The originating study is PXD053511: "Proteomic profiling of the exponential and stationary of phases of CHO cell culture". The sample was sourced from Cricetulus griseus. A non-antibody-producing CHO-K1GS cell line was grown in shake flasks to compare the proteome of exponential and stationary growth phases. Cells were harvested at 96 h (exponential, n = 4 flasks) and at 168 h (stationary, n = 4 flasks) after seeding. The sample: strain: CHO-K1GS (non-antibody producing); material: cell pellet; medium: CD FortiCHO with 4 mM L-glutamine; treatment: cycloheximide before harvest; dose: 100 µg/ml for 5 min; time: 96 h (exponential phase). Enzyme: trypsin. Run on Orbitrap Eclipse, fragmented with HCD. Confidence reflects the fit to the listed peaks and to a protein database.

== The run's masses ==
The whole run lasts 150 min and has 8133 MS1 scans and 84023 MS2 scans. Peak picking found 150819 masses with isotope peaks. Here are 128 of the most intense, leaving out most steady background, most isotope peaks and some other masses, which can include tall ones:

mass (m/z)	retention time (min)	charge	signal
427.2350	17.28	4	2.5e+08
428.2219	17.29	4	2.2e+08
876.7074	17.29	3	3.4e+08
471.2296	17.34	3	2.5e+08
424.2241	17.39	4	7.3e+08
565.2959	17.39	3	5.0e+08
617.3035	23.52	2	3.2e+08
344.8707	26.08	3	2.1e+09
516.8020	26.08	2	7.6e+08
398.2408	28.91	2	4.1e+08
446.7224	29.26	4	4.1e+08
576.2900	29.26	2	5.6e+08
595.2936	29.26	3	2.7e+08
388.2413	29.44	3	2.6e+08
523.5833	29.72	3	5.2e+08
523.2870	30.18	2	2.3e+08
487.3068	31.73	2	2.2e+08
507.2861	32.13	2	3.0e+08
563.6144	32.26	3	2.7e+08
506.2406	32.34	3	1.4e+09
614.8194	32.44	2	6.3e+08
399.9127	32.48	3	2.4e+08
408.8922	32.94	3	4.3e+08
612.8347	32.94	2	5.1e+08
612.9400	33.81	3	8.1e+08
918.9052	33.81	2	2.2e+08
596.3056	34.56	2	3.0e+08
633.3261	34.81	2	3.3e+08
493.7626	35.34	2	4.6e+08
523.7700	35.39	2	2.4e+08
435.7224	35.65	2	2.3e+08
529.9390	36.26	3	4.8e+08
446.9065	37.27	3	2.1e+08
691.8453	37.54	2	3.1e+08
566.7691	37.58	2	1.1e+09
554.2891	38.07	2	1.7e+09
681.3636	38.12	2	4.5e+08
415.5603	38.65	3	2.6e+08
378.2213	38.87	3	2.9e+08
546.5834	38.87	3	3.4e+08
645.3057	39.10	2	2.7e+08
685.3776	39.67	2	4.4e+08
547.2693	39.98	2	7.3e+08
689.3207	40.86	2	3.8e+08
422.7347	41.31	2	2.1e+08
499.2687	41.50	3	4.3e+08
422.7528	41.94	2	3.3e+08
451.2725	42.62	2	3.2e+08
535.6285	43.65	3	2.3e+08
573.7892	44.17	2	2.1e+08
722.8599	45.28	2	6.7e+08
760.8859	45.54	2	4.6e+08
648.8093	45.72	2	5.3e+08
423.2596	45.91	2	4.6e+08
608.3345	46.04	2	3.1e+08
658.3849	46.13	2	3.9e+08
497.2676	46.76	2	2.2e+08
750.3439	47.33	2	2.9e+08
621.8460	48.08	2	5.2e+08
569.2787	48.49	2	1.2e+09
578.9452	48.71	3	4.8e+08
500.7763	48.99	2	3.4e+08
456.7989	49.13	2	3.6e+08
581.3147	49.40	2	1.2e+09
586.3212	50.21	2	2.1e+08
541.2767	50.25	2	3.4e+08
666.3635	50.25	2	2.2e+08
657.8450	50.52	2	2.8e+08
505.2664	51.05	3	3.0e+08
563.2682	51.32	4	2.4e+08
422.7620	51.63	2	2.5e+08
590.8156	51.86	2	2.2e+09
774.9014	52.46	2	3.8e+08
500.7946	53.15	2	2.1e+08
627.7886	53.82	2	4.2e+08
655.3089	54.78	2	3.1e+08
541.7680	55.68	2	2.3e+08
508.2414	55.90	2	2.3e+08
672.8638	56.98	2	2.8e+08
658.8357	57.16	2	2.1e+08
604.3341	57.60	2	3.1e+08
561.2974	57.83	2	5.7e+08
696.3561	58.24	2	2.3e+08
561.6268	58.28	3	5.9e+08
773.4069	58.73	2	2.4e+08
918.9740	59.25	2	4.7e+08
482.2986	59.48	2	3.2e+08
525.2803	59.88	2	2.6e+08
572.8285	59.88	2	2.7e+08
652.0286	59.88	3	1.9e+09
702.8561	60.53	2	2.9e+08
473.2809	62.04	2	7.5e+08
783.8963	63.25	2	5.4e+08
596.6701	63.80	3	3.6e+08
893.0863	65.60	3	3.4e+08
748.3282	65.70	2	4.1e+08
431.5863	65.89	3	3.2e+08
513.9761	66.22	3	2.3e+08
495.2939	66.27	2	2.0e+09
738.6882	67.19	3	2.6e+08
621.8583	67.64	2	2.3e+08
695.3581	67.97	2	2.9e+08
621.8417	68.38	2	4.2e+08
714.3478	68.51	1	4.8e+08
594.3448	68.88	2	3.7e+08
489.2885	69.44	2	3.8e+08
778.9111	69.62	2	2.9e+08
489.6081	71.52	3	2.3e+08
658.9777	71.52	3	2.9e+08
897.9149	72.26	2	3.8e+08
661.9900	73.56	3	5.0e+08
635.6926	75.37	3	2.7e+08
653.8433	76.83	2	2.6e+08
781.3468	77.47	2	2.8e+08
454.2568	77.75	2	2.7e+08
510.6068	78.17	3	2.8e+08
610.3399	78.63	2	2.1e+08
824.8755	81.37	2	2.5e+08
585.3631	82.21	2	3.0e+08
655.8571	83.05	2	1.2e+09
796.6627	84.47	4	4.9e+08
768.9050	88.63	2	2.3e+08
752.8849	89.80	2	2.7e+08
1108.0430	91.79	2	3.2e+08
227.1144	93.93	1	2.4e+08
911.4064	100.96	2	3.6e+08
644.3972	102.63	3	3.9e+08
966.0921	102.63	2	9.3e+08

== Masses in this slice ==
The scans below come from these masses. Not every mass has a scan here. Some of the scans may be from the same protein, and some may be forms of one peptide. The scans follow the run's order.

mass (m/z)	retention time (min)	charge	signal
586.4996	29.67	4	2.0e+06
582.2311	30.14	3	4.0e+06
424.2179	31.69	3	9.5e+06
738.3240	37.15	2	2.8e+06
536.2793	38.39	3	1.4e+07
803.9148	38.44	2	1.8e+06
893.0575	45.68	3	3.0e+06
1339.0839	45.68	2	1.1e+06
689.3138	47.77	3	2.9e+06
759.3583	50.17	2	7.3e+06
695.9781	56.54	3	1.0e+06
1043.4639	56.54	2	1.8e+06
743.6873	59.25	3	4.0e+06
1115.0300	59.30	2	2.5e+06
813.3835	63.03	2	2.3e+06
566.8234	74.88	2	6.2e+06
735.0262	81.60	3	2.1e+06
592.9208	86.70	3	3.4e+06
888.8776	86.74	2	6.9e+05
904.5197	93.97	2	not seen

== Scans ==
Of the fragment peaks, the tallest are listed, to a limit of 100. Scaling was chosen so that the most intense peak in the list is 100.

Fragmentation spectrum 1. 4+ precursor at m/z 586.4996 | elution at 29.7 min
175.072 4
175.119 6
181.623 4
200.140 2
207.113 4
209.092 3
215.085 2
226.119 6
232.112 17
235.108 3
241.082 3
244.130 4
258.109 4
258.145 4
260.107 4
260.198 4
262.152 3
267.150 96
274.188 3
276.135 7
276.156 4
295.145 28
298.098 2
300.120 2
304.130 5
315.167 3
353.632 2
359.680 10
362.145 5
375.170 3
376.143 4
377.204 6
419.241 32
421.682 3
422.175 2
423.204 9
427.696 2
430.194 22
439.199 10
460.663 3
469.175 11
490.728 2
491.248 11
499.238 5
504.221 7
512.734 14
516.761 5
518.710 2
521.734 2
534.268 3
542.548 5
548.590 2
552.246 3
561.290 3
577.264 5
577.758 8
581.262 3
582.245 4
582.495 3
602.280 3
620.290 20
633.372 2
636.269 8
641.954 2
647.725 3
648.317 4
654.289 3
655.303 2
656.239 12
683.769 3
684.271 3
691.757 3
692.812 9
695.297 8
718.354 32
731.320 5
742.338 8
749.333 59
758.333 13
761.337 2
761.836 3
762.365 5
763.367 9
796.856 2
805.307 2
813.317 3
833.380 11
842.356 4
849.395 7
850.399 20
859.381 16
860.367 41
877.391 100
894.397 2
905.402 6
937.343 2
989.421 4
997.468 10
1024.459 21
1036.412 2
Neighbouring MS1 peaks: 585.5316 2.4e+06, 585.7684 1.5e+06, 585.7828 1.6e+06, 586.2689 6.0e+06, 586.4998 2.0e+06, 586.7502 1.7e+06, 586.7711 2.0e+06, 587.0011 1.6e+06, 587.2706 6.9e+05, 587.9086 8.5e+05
Peptide call: C[+57.0215]VC[+57.0215]HGHADVC[+57.0215]DAKDPSDPFR (prob. 0.99)
Assignments:
  175.119 y1
  232.112 a2
  260.107 b2
  300.120 int DPS
  315.167 int DAK
  359.680 y6++
  376.143 b6++
  419.241 y3
  430.194 int DAKD
  469.175 b8++
  516.761 y9++
  518.710 b9++
  534.268 y4
  542.548 b14+++
  577.264 y15+++
  582.245 parent-NH3++++
  582.495 parent-NH3++++ isotope
  641.954 y17+++
  654.289 y11++
  656.239 b11++
  691.757 b12++
  695.297 y18+++
  718.354 y6
  761.337 y13++
  761.836 y13++ isotope
  796.856 y14++
  813.317 b14++
  833.380 y7
  937.343 b8
  1036.412 b9
Apparently also in the isolation window: SSFSNSADDIK [z=2] - b2 175.072, y2 260.198, y5 561.290, y6 648.317, y7 762.365, y8 849.395

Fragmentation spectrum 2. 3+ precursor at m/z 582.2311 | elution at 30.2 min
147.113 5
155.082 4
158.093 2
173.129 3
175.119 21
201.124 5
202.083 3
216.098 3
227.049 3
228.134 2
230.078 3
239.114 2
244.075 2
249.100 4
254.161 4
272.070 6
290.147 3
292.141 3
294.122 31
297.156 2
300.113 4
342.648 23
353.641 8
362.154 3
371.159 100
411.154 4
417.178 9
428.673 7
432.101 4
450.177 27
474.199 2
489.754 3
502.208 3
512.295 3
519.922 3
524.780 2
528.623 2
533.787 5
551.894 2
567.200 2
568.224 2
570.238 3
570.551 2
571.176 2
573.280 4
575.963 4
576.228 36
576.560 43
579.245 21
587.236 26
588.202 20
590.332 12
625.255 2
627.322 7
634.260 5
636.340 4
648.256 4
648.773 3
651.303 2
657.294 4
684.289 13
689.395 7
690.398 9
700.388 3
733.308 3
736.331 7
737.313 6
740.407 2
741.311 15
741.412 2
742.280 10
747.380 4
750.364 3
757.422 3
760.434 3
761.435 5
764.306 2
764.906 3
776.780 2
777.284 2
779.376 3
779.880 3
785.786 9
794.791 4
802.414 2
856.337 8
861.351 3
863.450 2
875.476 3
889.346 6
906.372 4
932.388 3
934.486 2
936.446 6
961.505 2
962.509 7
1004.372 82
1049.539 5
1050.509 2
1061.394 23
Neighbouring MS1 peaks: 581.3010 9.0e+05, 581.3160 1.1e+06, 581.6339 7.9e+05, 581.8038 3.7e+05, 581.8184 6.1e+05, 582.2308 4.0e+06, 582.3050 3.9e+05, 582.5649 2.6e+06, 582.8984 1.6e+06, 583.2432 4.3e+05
Peptide call: C[+57.0215]Q[-17.0265]C[+57.0215]RPGFDGPHC[+57.0215]DR (prob. 0.90)
Assignments:
  155.082 int PG
  158.093 y1-NH3
  175.119 y1
  244.075 a2
  254.161 int RP
  272.070 b2
  290.147 y2
  292.141 int GPH
  294.122 y4++
  342.648 y5++
  362.154 y6-H2O++
  371.159 y6++
  417.178 int PGFD
  428.673 y7++
  432.101 b3
  450.177 y3
  474.199 int PGFDG
  502.208 y8++
  570.238 y10-H2O++
  571.176 b4-NH3
  576.228 parent-H2O+++
  576.560 parent-NH3+++
  579.245 y10++
  587.236 y4
  588.202 b4
  648.256 b11++
  657.294 y11++
  684.289 y5
  737.313 y12++
  741.311 y6
  742.280 b6
  776.780 b13-H2O++
  777.284 b13-H2O++ isotope
  785.786 b13++
  856.337 y7
  861.351 a7
  889.346 b7
  1004.372 b8
  1061.394 b9

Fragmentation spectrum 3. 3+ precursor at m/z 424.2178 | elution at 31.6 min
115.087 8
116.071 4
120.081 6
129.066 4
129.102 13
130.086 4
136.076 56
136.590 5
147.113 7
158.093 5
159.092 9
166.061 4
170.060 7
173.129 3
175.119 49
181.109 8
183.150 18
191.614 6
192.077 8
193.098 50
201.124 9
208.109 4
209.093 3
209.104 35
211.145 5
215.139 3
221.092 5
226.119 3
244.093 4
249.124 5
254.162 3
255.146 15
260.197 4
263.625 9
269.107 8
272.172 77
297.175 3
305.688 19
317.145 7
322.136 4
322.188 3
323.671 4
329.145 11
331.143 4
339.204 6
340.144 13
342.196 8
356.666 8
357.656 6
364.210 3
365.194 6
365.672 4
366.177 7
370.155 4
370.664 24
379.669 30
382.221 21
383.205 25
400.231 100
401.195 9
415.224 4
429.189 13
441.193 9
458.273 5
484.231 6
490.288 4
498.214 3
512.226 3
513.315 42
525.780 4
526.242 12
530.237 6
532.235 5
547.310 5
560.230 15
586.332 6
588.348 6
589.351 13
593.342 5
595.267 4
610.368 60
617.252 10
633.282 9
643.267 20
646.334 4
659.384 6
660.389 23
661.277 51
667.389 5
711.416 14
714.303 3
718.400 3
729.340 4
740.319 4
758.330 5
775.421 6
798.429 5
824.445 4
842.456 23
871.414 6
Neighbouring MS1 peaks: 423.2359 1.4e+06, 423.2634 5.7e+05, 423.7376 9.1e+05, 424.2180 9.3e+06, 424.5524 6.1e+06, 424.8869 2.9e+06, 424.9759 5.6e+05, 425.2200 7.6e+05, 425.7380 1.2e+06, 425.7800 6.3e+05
Peptide call: GYAHMTPIQPR (prob. 0.99)
Assignments:
  136.076 imm. Y
  136.590 y2++
  158.093 y1-NH3
  175.119 y1
  181.109 int AH-CO
  183.150 int PI-CO
  193.098 a2
  209.104 int AH
  211.145 int PI
  221.092 b2
  226.119 int QP
  254.162 y2-H2O
  255.146 y2-NH3
  269.107 int HM
  272.172 y2
  297.175 y5-NH3++
  305.688 y5++
  322.136 b6-H2O++
  331.143 b6++
  339.204 int PIQ
  340.144 int AHM
  370.155 int HMT
  370.664 b7-H2O++
  379.669 b7++
  382.221 y3-H2O
  383.205 y3-NH3
  400.231 y3
  401.195 a4
  429.189 b4
  441.193 int AHMT
  513.315 y4
  525.780 y9++
  532.235 a5
  560.230 b5
  593.342 y5-NH3
  610.368 y5
  633.282 a6
  643.267 b6-H2O
  661.277 b6
  711.416 y6
  740.319 b7-H2O
  758.330 b7
  824.445 y7-H2O
  842.456 y7
  871.414 b8

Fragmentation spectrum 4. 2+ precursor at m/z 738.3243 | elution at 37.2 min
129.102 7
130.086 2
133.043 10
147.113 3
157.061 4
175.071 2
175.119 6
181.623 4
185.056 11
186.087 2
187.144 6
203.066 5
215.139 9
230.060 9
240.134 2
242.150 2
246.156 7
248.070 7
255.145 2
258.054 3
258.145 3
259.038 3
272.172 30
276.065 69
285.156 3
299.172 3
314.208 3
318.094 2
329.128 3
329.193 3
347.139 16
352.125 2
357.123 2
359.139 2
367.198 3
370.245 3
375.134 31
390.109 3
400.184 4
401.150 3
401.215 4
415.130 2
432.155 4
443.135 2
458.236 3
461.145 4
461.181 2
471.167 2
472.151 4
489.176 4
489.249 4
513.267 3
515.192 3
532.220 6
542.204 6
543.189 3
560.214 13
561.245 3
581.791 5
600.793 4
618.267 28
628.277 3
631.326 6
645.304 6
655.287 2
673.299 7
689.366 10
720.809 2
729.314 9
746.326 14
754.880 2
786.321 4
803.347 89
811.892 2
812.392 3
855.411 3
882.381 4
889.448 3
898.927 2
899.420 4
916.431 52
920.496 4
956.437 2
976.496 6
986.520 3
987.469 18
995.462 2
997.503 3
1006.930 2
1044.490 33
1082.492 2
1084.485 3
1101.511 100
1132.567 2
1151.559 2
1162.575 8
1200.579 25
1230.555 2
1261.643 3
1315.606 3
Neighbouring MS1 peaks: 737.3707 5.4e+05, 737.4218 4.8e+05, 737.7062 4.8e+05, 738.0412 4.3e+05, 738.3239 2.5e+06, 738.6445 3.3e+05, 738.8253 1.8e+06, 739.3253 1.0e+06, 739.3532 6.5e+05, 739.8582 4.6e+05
Peptide call: C[+57.0215]DVGGALGQGC[+57.0215]EPR (prob. 0.99)
Assignments:
  133.043 a1
  175.119 y1
  186.087 int GQ
  242.150 int GAL
  248.070 a2
  255.145 y2-NH3
  258.054 b2-H2O
  272.172 y2
  276.065 b2
  285.156 int VGGA
  299.172 int LGQ
  347.139 a3
  357.123 b3-H2O
  375.134 b3
  401.215 y3
  432.155 b4
  461.181 a5
  471.167 b5-H2O
  489.176 b5
  532.220 a6
  542.204 b6-H2O
  560.214 b6
  561.245 y4
  600.793 y12++
  618.267 y5
  645.304 a7
  655.287 b7-H2O
  673.299 b7
  729.314 parent-H2O++
  746.326 y6
  786.321 y7-NH3
  803.347 y7
  916.431 y8
  987.469 y9
  1044.490 y10
  1084.485 y11-NH3
  1101.511 y11
  1200.579 y12
  1315.606 y13

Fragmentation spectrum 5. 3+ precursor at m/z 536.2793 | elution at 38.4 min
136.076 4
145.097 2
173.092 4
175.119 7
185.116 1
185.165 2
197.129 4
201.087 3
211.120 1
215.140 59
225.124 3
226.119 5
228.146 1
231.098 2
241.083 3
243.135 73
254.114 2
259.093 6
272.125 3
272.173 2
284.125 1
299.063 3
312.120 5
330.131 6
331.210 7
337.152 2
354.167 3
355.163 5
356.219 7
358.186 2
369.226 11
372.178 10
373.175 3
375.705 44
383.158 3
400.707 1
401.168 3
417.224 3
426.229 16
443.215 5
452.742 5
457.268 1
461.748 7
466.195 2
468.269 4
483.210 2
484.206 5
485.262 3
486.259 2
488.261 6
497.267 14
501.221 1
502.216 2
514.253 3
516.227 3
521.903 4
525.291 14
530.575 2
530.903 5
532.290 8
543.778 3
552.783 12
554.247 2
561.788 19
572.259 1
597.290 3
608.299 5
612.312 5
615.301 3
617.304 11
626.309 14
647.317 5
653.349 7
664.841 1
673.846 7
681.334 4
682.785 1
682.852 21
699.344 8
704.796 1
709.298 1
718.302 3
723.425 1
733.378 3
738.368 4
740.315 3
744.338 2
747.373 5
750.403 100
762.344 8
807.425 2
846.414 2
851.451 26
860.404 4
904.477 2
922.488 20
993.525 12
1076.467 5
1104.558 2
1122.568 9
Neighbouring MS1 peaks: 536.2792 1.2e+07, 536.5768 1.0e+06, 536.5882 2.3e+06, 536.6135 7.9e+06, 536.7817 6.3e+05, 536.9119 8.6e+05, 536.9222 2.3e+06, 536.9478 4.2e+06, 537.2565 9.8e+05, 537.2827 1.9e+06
Peptide call: LELEEAATPQGHGVR (prob. 0.99)
Assignments:
  145.097 int AT-CO
  173.092 int AT
  175.119 y1
  201.087 int EA
  215.140 a2
  225.124 b2-H2O
  226.119 int PQ
  231.098 int EE-CO
  241.083 int EE-H2O
  243.135 b2
  254.114 int EAA-H2O
  259.093 int EE
  272.125 int EAA
  312.120 int EEA-H2O
  330.131 int EEA
  331.210 y3
  354.167 int ELE-H2O
  356.219 b3
  372.178 int ELE
  373.175 int EAAT
  375.705 y7++
  401.168 int EEAA
  417.224 y8-H2O++
  426.229 y8++
  443.215 int LEEA
  452.742 y9-H2O++
  457.268 a4
  461.748 y9++
  468.269 y4
  485.262 b4
  488.261 y10-H2O++
  497.267 y10++
  501.221 int ELEE
  525.291 y5
  552.783 y11-H2O++
  561.788 y11++
  617.304 y12-H2O++
  626.309 y12++
  653.349 y6
  673.846 y13-H2O++
  682.852 y13++
  733.378 y7-NH3
  738.368 b7-H2O
  747.373 y14++
  750.403 y7
  851.451 y8
  904.477 y9-H2O
  922.488 y9
  993.525 y10
  1104.558 y11-H2O
  1122.568 y11
Apparently also in the isolation window: ARPATDSFDDYPPR [z=3] - b2 228.146, y2 272.173, y3 369.226, y4 532.290, b6 612.312, y5 647.317, b7 699.344, y6 762.344, b8 846.414, b10 1076.467

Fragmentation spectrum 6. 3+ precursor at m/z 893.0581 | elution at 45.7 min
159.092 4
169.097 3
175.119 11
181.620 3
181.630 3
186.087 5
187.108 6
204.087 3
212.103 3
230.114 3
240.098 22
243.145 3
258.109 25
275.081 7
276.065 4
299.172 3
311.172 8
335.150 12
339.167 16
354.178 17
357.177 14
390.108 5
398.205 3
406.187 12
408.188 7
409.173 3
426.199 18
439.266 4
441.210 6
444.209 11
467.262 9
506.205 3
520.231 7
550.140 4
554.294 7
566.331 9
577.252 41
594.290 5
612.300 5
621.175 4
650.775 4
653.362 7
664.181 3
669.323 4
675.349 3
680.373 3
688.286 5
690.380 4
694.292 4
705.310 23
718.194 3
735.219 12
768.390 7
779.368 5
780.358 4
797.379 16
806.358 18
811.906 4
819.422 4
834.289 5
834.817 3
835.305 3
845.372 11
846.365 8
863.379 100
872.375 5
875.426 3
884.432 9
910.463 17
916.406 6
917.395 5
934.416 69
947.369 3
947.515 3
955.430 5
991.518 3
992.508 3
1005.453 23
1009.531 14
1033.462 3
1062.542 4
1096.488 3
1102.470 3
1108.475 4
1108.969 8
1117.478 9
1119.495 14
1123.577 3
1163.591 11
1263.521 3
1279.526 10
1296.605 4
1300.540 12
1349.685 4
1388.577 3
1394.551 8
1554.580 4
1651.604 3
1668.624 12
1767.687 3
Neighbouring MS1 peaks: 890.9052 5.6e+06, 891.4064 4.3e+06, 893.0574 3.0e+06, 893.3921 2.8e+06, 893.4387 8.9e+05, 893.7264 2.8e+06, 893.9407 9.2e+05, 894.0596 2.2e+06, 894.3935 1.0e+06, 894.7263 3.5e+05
Peptide call: EQVSPAGQIVNC[+57.0215]DC[+57.0215]NAAGTQGNAC[+57.0215]R (prob. 0.99)
Assignments:
  169.097 int PA
  175.119 y1
  186.087 int GQ
  187.108 int VS
  230.114 a2
  240.098 b2-H2O
  258.109 b2
  275.081 int NC[+57.0215]
  276.065 int C[+57.0215]D
  299.172 int GQI
  335.150 y2
  339.167 b3-H2O
  354.178 int PAGQ
  357.177 b3
  390.108 int NC[+57.0215]D
  406.187 y3
  426.199 b4-H2O
  444.209 b4
  467.262 int PAGQI
  520.231 y4
  550.140 int NC[+57.0215]DC[+57.0215]
  566.331 int PAGQIV
  577.252 y5
  594.290 b6-H2O
  612.300 b6
  669.323 b7
  688.286 y6-NH3
  705.310 y6
  779.368 b8-H2O
  780.358 b8-NH3
  797.379 b8
  806.358 y7
  834.817 y15++
  845.372 y8-H2O
  863.379 y8
  910.463 b9
  916.406 y9-H2O
  917.395 y9-NH3
  934.416 y9
  991.518 b10-H2O
  992.508 b10-NH3
  1005.453 y10
  1009.531 b10
  1102.470 y11-NH3
  1108.475 y21-H2O++
  1108.969 y21-NH3++
  1117.478 y21++
  1119.495 y11
  1123.577 b11
  1279.526 y12
  1394.551 y13
  1554.580 y14
  1651.604 y15-NH3
  1668.624 y15
  1767.687 y16

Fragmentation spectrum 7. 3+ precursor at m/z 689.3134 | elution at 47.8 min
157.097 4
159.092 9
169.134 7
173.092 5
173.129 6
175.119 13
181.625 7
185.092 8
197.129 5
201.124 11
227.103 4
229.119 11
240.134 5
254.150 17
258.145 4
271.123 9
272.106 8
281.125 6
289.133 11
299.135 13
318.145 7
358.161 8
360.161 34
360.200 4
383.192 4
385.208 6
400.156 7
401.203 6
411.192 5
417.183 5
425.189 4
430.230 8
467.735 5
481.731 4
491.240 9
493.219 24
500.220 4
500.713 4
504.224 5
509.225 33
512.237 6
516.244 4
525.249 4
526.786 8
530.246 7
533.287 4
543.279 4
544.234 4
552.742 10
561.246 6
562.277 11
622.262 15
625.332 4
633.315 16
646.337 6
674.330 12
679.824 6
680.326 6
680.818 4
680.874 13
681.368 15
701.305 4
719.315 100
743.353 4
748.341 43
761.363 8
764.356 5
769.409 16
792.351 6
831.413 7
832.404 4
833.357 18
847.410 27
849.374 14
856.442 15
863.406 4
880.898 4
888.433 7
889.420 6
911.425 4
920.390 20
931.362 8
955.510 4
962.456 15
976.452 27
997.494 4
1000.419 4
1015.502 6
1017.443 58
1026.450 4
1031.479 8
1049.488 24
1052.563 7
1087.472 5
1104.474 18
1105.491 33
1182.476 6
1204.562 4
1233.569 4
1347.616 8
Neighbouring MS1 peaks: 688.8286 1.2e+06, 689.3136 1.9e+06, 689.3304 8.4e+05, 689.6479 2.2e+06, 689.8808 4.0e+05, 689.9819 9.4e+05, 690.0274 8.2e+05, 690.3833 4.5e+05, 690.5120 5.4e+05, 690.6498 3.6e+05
Peptide call: C[+57.0215]KPGYWGLSPSNPEGC[+57.0215]TR (prob. 0.99)
Assignments:
  157.097 int SP-CO
  159.092 imm. W
  173.129 int LS-CO
  175.119 y1
  185.092 int SP
  201.124 int LS
  227.103 int PE
  240.134 int GLS-H2O
  258.145 int GLS
  271.123 b2-H2O
  272.106 b2-NH3
  281.125 int PSN-H2O
  289.133 b2
  299.135 int PSN
  318.145 int PGY
  360.161 y6++
  385.208 int LSPS
  417.183 y7++
  425.189 b7++
  481.731 b8++
  493.219 y4
  500.220 y9-H2O++
  500.713 y9-NH3++
  504.224 int PGYW
  509.225 y9++
  516.244 b9-H2O++
  525.249 b9++
  552.742 y10++
  561.246 int PGYWG
  622.262 y5
  674.330 int PGYWGL
  701.305 y6-H2O
  719.315 y6
  764.356 a6
  792.351 b6
  833.357 y7
  849.374 b7
  880.898 y16-NH3++
  920.390 y8
  962.456 b8
  1000.419 y9-NH3
  1017.443 y9
  1031.479 b9-H2O
  1049.488 b9
  1104.474 y10
  1233.569 b11
  1347.616 b12

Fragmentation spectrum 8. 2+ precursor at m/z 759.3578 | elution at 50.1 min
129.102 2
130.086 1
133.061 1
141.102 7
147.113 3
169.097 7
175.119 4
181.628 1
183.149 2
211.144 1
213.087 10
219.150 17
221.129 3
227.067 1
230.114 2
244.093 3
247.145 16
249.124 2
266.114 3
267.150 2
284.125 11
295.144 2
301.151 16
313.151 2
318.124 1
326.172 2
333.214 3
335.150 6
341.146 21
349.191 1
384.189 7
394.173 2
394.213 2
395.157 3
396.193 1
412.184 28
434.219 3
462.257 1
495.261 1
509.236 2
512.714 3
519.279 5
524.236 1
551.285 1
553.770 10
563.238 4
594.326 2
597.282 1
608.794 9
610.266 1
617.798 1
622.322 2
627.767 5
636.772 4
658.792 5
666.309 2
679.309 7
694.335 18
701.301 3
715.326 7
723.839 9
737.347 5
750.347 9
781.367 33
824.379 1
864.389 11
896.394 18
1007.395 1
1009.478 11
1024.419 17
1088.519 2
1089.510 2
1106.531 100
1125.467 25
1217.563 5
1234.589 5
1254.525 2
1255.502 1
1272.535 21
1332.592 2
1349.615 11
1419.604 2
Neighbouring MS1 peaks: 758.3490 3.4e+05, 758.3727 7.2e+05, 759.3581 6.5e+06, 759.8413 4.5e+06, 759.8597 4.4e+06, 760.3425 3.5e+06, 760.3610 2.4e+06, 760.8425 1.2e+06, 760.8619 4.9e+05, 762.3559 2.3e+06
Peptide call: APDQPLDSPYVC[+57.0215]R (prob. 0.99)
Assignments:
  141.102 a2
  169.097 b2
  175.119 y1
  183.149 int PL-CO
  211.144 int PL
  213.087 int PD
  244.093 int DQ
  266.114 b3-H2O
  284.125 b3
  318.124 y2-NH3
  326.172 int PLD
  335.150 y2
  341.146 int PDQ
  384.189 a4
  394.173 b4-H2O
  395.157 b4-NH3
  412.184 b4
  434.219 y3
  509.236 b5
  551.285 int PDQPL
  553.770 y9++
  594.326 a6
  597.282 y4
  608.794 y10-H2O++
  617.798 y10++
  622.322 b6
  666.309 y11-H2O++
  694.335 y5
  715.326 y12-NH3++
  723.839 y12++
  737.347 b7
  750.347 parent-H2O++
  781.367 y6
  824.379 b8
  896.394 y7
  1009.478 y8
  1088.519 y9-H2O
  1089.510 y9-NH3
  1106.531 y9
  1217.563 y10-NH3
  1234.589 y10
  1332.592 y11-NH3
  1349.615 y11
Apparently also in the isolation window: VFFTC[+57.0215]NAC[+57.0215]GESVK [z=2] - y1 147.113, b2 247.145, y3 333.214, b3 394.213, y4 462.257, b4 495.261, y5 519.279, y6 679.309, y8 864.389, y9 1024.419, y10 1125.467, y11 1272.535, y12 1419.604

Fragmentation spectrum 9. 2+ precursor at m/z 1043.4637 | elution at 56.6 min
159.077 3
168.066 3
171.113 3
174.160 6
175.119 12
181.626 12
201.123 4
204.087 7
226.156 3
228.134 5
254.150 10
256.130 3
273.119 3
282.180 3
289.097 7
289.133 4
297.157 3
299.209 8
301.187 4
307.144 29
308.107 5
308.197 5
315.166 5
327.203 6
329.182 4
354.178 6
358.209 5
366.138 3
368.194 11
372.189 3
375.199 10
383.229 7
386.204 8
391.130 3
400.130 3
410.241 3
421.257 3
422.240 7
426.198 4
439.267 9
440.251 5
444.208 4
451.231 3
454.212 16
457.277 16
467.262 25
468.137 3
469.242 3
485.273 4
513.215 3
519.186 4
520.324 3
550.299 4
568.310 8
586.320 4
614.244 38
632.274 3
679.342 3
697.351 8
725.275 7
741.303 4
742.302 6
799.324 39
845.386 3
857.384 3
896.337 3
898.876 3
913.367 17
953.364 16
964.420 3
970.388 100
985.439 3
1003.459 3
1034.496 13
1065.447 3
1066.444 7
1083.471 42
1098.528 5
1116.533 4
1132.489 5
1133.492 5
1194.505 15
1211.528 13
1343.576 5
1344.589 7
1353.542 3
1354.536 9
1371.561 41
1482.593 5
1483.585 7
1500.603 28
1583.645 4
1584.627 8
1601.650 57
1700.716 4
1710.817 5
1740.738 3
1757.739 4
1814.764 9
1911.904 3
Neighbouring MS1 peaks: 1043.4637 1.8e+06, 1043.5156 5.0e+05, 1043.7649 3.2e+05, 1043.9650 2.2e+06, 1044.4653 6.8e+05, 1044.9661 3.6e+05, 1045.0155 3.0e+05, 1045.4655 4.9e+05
Peptide call: GTLGGVTEC[+57.0215]QLGNGQC[+57.0215]FC[+57.0215]K (prob. 0.99)
Assignments:
  159.077 b2
  171.113 int LG
  201.123 int VT
  228.134 int LGG
  254.150 b3-H2O
  289.097 int C[+57.0215]Q
  289.133 y2-H2O
  301.187 a4
  307.144 y2
  308.107 int C[+57.0215]F
  315.166 int GGVT
  327.203 int LGGV
  329.182 b4
  358.209 a5
  368.194 b5-H2O
  386.204 b5
  391.130 int TEC[+57.0215]
  454.212 y3
  457.277 a6
  467.262 b6-H2O
  468.137 int C[+57.0215]FC[+57.0215]
  485.273 b6
  519.186 int TEC[+57.0215]Q
  568.310 b7-H2O
  586.320 b7
  614.244 y4
  697.351 b8-H2O
  725.275 y5-NH3
  742.302 y5
  799.324 y6
  857.384 b9-H2O
  896.337 y7-NH3
  898.876 y16-H2O++
  913.367 y7
  953.364 y8-NH3
  964.420 y17++
  970.388 y8
  985.439 b10-H2O
  1003.459 b10
  1066.444 y9-NH3
  1083.471 y9
  1098.528 b11-H2O
  1116.533 b11
  1194.505 y10-NH3
  1211.528 y10
  1354.536 y11-NH3
  1371.561 y11
  1482.593 y12-H2O
  1483.585 y12-NH3
  1500.603 y12
  1583.645 y13-H2O
  1584.627 y13-NH3
  1601.650 y13
  1700.716 y14
  1757.739 y15
  1814.764 y16

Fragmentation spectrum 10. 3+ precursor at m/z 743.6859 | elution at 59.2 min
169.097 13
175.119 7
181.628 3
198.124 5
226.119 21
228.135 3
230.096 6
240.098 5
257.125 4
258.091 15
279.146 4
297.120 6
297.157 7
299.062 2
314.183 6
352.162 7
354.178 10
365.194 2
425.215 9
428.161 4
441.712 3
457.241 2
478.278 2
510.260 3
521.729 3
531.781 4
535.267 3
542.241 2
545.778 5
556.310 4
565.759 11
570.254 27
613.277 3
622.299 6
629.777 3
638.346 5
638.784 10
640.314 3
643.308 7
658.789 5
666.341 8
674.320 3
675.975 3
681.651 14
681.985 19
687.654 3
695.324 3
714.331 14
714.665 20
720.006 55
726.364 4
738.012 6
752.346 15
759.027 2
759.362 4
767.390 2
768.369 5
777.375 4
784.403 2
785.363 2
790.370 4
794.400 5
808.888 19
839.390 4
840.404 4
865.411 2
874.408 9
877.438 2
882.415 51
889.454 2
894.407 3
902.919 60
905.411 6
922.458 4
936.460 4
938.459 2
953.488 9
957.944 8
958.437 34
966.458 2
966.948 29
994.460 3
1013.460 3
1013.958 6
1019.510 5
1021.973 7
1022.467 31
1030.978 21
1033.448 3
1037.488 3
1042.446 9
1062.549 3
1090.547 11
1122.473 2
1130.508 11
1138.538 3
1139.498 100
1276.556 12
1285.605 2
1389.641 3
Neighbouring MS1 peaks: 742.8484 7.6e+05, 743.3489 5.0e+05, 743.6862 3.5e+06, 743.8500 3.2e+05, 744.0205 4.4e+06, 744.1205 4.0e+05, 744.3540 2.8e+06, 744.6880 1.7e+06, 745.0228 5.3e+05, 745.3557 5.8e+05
Peptide call: APQQGMLNLHPC[+57.0215]PYSSLC[+57.0215]R (prob. 0.99)
Assignments:
  169.097 b2
  175.119 y1
  198.124 int PQ-CO
  226.119 int PQ
  228.135 int LN
  230.096 int PC[+57.0215]-CO
  257.125 int QQ
  258.091 int PC[+57.0215]
  279.146 b3-H2O
  297.157 b3
  354.178 int PQQ
  365.194 int NLH
  425.215 b4
  441.712 y7++
  478.278 int LNLH
  521.729 y8++
  535.267 y4
  542.241 int PQQGM
  545.778 b10++
  570.254 y9++
  613.277 b6
  622.299 y5
  629.777 y10-H2O++
  638.784 y10++
  674.320 b12++
  687.654 y17+++
  695.324 y11++
  714.331 b13-NH3++
  720.006 y18+++
  726.364 b7
  738.012 parent-NH3+++
  752.346 y12++
  785.363 y6
  808.888 y13++
  840.404 b8
  865.411 y14-H2O++
  874.408 y14++
  882.415 y7
  894.407 y15-NH3++
  902.919 y15++
  936.460 b9-NH3
  953.488 b9
  957.944 y16-H2O++
  958.437 y16-NH3++
  966.948 y16++
  1021.973 y17-H2O++
  1022.467 y17-NH3++
  1030.978 y17++
  1042.446 y8
  1062.549 a10
  1090.547 b10
  1122.473 y9-NH3
  1139.498 y9
  1276.556 y10
  1389.641 y11

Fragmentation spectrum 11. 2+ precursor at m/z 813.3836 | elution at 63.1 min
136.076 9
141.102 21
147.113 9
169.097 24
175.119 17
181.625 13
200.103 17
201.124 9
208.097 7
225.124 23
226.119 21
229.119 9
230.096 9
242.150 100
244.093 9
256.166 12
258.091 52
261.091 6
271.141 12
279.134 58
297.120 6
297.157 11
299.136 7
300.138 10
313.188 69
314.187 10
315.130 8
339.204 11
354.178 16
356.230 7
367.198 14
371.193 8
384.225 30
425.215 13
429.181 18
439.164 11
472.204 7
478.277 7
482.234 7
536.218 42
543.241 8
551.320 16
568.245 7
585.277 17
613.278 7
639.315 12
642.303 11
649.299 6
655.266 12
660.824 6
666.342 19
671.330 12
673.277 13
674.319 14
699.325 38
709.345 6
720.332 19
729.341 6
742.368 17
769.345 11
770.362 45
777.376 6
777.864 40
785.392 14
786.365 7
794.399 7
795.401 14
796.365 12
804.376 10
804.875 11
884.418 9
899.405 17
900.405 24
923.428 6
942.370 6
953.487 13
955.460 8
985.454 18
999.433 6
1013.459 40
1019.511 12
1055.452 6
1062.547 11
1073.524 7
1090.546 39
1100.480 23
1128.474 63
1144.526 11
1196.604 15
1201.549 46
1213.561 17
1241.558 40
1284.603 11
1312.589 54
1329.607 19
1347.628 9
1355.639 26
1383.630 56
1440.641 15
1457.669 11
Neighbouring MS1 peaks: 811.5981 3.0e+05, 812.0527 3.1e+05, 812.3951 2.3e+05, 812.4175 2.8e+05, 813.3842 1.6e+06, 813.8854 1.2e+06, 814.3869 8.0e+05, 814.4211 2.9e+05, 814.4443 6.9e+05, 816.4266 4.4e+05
Relative to scan 10, this peptide measures about 603.28 Da lighter. Shared peaks include that scan's b2, b3, b4, b6, b9, b10 and b12++. Shifted by that mass: that scan's y7 to 279.134 (y2 here), y8 to 439.164 (y3 here), y9 to 536.218 (y4 here), y10 to 673.277 (y5 here), y11 to 786.365 (y6 here).
Peptide call: APQQGMLNLHPC[+57.0215]PY (prob. 0.99)
Assignments:
  136.076 imm. Y
  141.102 a2
  169.097 b2
  279.134 y2
  297.157 b3
  354.178 int PQQ
  425.215 b4
  439.164 y3
  478.277 int LNLH
  482.234 b5
  536.218 y4
  613.278 b6
  673.277 y5
  674.319 b12++
  729.341 y12++
  769.345 y13-NH3++
  777.864 y13++
  786.365 y6
  804.376 parent-H2O++
  804.875 parent-NH3++
  900.405 y7
  953.487 b9
  1062.547 a10
  1073.524 b10-NH3
  1090.546 b10
  1144.526 y9
  1201.549 y10
  1312.589 y11-NH3
  1329.607 y11
  1347.628 b12
  1440.641 y12-NH3
  1457.669 y12

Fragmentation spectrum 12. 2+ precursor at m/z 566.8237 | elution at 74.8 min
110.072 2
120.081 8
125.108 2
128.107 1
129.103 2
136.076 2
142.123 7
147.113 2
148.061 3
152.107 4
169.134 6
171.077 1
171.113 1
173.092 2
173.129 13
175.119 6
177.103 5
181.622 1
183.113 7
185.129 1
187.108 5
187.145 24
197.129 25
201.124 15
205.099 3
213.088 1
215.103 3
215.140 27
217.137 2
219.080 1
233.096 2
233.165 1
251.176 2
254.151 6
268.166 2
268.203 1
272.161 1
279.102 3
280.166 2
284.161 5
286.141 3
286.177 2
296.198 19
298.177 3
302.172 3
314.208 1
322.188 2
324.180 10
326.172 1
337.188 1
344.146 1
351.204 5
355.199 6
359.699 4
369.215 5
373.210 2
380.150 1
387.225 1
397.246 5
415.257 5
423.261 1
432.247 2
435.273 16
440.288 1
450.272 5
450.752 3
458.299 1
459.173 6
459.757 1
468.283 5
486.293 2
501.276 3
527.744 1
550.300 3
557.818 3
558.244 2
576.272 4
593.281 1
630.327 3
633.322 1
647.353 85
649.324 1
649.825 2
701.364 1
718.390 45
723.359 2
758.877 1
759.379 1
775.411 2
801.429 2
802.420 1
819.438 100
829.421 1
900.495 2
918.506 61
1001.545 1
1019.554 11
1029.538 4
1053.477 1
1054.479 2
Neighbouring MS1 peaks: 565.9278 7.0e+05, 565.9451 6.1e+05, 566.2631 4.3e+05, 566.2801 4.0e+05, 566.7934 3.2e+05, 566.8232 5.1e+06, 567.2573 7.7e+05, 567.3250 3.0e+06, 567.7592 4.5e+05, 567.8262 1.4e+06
Peptide call: LTVTAPDLFR (prob. 0.99)
Assignments:
  120.081 imm. F
  173.092 int TA
  173.129 int TV-CO
  175.119 y1
  183.113 int TV-H2O
  187.145 a2
  197.129 b2-H2O
  201.124 int TV
  213.088 int PD
  215.140 b2
  254.151 int VTA-H2O
  272.161 int VTA
  284.161 int TVT-H2O
  296.198 b3-H2O
  302.172 int TVT
  314.208 b3
  322.188 y2
  324.180 y5++
  326.172 int PDL
  359.699 y6++
  369.215 int VTAP
  373.210 int TVTA
  397.246 b4-H2O
  415.257 b4
  435.273 y3
  450.752 y8-H2O++
  458.299 a5
  459.757 y8++
  468.283 b5-H2O
  486.293 b5
  501.276 y9-H2O++
  550.300 y4
  557.818 parent-H2O++
  630.327 y5-NH3
  647.353 y5
  701.364 y6-NH3
  718.390 y6
  801.429 y7-H2O
  819.438 y7
  900.495 y8-H2O
  918.506 y8
  1001.545 y9-H2O
  1019.554 y9

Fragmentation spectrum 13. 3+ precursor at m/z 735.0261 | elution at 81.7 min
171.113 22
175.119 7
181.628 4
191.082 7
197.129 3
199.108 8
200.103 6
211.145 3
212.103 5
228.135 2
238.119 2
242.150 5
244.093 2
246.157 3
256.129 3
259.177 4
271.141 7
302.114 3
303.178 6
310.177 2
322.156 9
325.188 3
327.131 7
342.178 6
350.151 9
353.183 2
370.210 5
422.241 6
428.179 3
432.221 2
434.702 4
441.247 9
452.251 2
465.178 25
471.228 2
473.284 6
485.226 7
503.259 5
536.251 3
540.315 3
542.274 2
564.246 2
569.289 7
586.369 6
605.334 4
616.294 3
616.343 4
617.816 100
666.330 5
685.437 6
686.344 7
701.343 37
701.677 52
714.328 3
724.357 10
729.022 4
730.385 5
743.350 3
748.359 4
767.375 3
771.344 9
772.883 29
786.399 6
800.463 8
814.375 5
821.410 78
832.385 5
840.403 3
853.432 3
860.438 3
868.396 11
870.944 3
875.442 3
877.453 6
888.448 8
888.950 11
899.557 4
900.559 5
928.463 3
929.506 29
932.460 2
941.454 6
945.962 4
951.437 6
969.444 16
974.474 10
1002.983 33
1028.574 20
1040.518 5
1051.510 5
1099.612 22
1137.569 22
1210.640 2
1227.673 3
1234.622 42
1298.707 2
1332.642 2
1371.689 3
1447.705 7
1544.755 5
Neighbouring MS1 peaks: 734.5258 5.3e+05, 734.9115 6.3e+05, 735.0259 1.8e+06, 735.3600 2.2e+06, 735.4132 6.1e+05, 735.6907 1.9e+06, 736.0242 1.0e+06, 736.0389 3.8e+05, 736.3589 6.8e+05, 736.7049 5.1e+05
Peptide call: TPGGDGFSLHPPYFNLAEGAR (prob. 0.99)
Assignments:
  171.113 a2
  175.119 y1
  199.108 b2
  212.103 int PGG
  228.135 a3
  238.119 b3-H2O
  246.157 y2
  256.129 b3
  303.178 y3
  327.131 int PGGD
  428.179 b5
  432.221 y4
  485.226 b10++
  503.259 y5
  569.289 y10++
  616.343 y6
  617.816 y11++
  686.344 y12++
  701.343 y20+++
  701.677 y20+++ isotope
  729.022 parent-H2O+++
  730.385 y7
  786.399 y14++
  814.375 b9-H2O
  832.385 b9
  877.453 y8
  888.448 y16++
  888.950 y16++ isotope
  941.454 a10
  945.962 y17++
  951.437 b10-H2O
  969.444 b10
  974.474 y18++
  1002.983 y19++
  1040.518 y9
  1051.510 y20++
  1137.569 y10
  1234.622 y11
  1371.689 y12
Apparently also in the isolation window: VAAQAVEDVLNIAR [z=2] - b3 242.150, b4 370.210, b5 441.247, y4 473.284, b6 540.315, y5 586.369, y6 685.437, y7 800.463, y8 929.506, y9 1028.574, y10 1099.612, y11 1227.673, y12 1298.707

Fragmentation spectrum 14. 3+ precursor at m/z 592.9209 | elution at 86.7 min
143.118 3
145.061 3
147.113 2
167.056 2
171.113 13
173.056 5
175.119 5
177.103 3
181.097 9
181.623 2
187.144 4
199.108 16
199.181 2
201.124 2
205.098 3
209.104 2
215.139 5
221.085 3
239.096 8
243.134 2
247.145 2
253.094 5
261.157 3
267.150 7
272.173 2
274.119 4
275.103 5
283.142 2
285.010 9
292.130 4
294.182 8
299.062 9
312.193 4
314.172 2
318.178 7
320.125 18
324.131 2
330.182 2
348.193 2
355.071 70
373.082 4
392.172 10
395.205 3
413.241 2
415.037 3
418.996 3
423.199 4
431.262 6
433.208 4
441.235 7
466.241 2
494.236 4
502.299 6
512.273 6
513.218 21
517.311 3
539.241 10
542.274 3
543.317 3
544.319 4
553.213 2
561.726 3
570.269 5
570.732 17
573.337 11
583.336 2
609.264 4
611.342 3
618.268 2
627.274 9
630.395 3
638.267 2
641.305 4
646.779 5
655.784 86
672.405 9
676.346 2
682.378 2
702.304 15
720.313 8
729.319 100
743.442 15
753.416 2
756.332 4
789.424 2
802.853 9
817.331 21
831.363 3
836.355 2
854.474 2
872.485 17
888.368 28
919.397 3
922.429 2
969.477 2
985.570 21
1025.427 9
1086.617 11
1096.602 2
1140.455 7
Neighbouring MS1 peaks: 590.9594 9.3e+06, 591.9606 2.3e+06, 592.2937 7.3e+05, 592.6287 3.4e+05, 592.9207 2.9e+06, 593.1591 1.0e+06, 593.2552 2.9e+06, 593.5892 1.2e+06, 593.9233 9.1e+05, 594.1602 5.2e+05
Peptide call: DGFFGLDHADYFGC[+57.0215]R (prob. 0.99)
Assignments:
  143.118 int GL-CO
  145.061 a2
  171.113 int GL
  173.056 b2
  175.119 y1
  177.103 int GF-CO
  205.098 int GF
  209.104 int HA
  253.094 int DH
  292.130 a3
  320.125 b3
  324.131 int DHA
  392.172 y3
  423.199 int GLDH
  433.208 int FGLD
  513.218 y8++
  539.241 y4
  561.726 y9-H2O++
  570.732 y9++
  618.268 y10-H2O++
  627.274 y10++
  646.779 y11-H2O++
  655.784 y11++
  702.304 y5
  720.313 y12-H2O++
  729.319 y12++
  802.853 y13++
  817.331 y6
  831.363 y14++
  888.368 y7
  1025.427 y8
  1140.455 y9

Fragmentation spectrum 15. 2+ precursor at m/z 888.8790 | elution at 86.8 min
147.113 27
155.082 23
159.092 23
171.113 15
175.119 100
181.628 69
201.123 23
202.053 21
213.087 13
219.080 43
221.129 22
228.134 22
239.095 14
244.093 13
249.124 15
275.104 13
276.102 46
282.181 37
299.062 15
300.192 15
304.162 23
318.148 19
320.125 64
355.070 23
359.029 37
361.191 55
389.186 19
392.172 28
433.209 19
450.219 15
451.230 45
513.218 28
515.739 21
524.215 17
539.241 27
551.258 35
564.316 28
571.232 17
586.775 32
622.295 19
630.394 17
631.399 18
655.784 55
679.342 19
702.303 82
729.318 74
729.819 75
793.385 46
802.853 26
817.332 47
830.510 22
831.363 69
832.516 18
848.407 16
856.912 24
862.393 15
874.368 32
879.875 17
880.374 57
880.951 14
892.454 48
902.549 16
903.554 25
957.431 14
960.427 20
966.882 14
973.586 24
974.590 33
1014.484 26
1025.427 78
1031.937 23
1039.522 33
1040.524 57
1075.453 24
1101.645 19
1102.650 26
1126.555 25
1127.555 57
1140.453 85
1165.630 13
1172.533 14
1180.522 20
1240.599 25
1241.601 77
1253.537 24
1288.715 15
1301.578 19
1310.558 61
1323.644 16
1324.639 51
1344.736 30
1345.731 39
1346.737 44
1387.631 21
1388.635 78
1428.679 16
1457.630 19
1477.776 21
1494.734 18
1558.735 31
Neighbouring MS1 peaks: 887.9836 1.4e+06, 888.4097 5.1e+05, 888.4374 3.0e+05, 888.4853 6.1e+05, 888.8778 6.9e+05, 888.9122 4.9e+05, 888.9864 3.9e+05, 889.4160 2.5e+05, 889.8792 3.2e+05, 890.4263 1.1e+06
Same neutral mass as scan 14, in a different charge state and at about the same time. Recurring here: scan 14's y6, y8, y8++, y9, y11++, y12++, y13++ and y14++.
Peptide call: DGFFGLDHADYFGC[+57.0215]R (prob. 0.99)
Assignments:
  175.119 y1
  320.125 b3
  392.172 y3
  433.209 int FGLD
  513.218 y8++
  524.215 b5
  539.241 y4
  655.784 y11++
  702.303 y5
  729.318 y12++
  729.819 y12++ isotope
  802.853 y13++
  817.332 y6
  831.363 y14++
  879.875 parent-H2O++
  960.427 b9
  1025.427 y8
  1075.453 b10
  1140.453 y9
  1253.537 y10
  1310.558 y11
  1457.630 y12

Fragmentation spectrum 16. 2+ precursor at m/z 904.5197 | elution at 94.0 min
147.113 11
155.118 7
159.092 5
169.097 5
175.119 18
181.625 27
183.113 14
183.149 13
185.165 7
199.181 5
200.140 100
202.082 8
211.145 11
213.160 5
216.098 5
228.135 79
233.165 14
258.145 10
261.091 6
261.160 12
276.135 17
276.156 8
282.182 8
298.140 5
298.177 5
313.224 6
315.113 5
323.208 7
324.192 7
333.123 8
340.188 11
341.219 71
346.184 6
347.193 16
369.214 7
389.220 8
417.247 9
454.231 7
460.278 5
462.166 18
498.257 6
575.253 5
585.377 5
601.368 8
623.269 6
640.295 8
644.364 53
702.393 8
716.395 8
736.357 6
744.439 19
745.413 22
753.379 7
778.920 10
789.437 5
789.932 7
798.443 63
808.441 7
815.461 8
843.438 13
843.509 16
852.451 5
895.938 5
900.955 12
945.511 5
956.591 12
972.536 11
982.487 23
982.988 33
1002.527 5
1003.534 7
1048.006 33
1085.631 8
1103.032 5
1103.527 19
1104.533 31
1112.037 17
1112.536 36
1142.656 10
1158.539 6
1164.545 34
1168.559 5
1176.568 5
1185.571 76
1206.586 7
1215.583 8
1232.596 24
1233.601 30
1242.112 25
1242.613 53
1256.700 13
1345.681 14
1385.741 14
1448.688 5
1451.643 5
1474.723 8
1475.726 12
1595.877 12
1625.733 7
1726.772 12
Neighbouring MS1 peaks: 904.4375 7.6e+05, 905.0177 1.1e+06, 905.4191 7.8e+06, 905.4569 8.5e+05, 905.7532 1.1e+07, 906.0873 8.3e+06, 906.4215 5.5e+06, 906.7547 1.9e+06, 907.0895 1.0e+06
Peptide call: IVPLENGEIVVSLVNGR (prob. 0.90)
Assignments:
  175.119 y1
  185.165 a2
  213.160 b2
  346.184 y3
  744.439 y7
  789.437 y15-H2O++
  789.932 y15-NH3++
  798.443 y15++
  843.509 y8
  852.451 b8
  956.591 y9
  1085.631 y10
  1142.656 y11
  1256.700 y12
  1385.741 y13
  1595.877 y15

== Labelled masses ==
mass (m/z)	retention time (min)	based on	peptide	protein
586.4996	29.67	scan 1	C[+57.0215]VC[+57.0215]HGHADVC[+57.0215]DAKDPSDPFR	Lama5
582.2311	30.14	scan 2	C[+57.0215]Q[-17.0265]C[+57.0215]RPGFDGPHC[+57.0215]DR	Lama5
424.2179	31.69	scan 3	GYAHMTPIQPR	Lama5
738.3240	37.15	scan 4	C[+57.0215]DVGGALGQGC[+57.0215]EPR	Lama5
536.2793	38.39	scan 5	LELEEAATPQGHGVR	Lama5
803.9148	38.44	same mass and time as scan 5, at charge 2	LELEEAATPQGHGVR	Lama5
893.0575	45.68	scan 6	EQVSPAGQIVNC[+57.0215]DC[+57.0215]NAAGTQGNAC[+57.0215]R	Lama5
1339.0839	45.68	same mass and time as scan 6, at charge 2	EQVSPAGQIVNC[+57.0215]DC[+57.0215]NAAGTQGNAC[+57.0215]R	Lama5
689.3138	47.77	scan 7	C[+57.0215]KPGYWGLSPSNPEGC[+57.0215]TR	Lama5
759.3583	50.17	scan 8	APDQPLDSPYVC[+57.0215]R	Lama5
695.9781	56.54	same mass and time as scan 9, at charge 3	GTLGGVTEC[+57.0215]QLGNGQC[+57.0215]FC[+57.0215]K	Lama5
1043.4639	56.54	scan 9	GTLGGVTEC[+57.0215]QLGNGQC[+57.0215]FC[+57.0215]K	Lama5
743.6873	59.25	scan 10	APQQGMLNLHPC[+57.0215]PYSSLC[+57.0215]R	Lama5
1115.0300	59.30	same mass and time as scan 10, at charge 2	APQQGMLNLHPC[+57.0215]PYSSLC[+57.0215]R	Lama5
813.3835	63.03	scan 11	APQQGMLNLHPC[+57.0215]PY	Lama5
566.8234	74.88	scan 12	LTVTAPDLFR	Lama5
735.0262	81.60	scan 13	TPGGDGFSLHPPYFNLAEGAR	Lama5
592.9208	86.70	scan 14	DGFFGLDHADYFGC[+57.0215]R	Lama5
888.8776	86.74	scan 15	DGFFGLDHADYFGC[+57.0215]R	Lama5
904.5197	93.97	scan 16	IVPLENGEIVVSLVNGR	Lama5

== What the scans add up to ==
- Scans 1, 2, 3, 4, 5, 6, 7, 8, 9, 10, 11, 12, 13, 14, 15 and 16: 15 peptides of Laminin subunit alpha-5 (Lama5, G3HGW6). These scans cover residues 44-64, 229-245, 307-326, 422-434, 488-512, 610-623, 763-780, 787-805, 818-832, 836-849, 881-895, 910-920, 925-934 and 1139-1157 of its 3735 residues.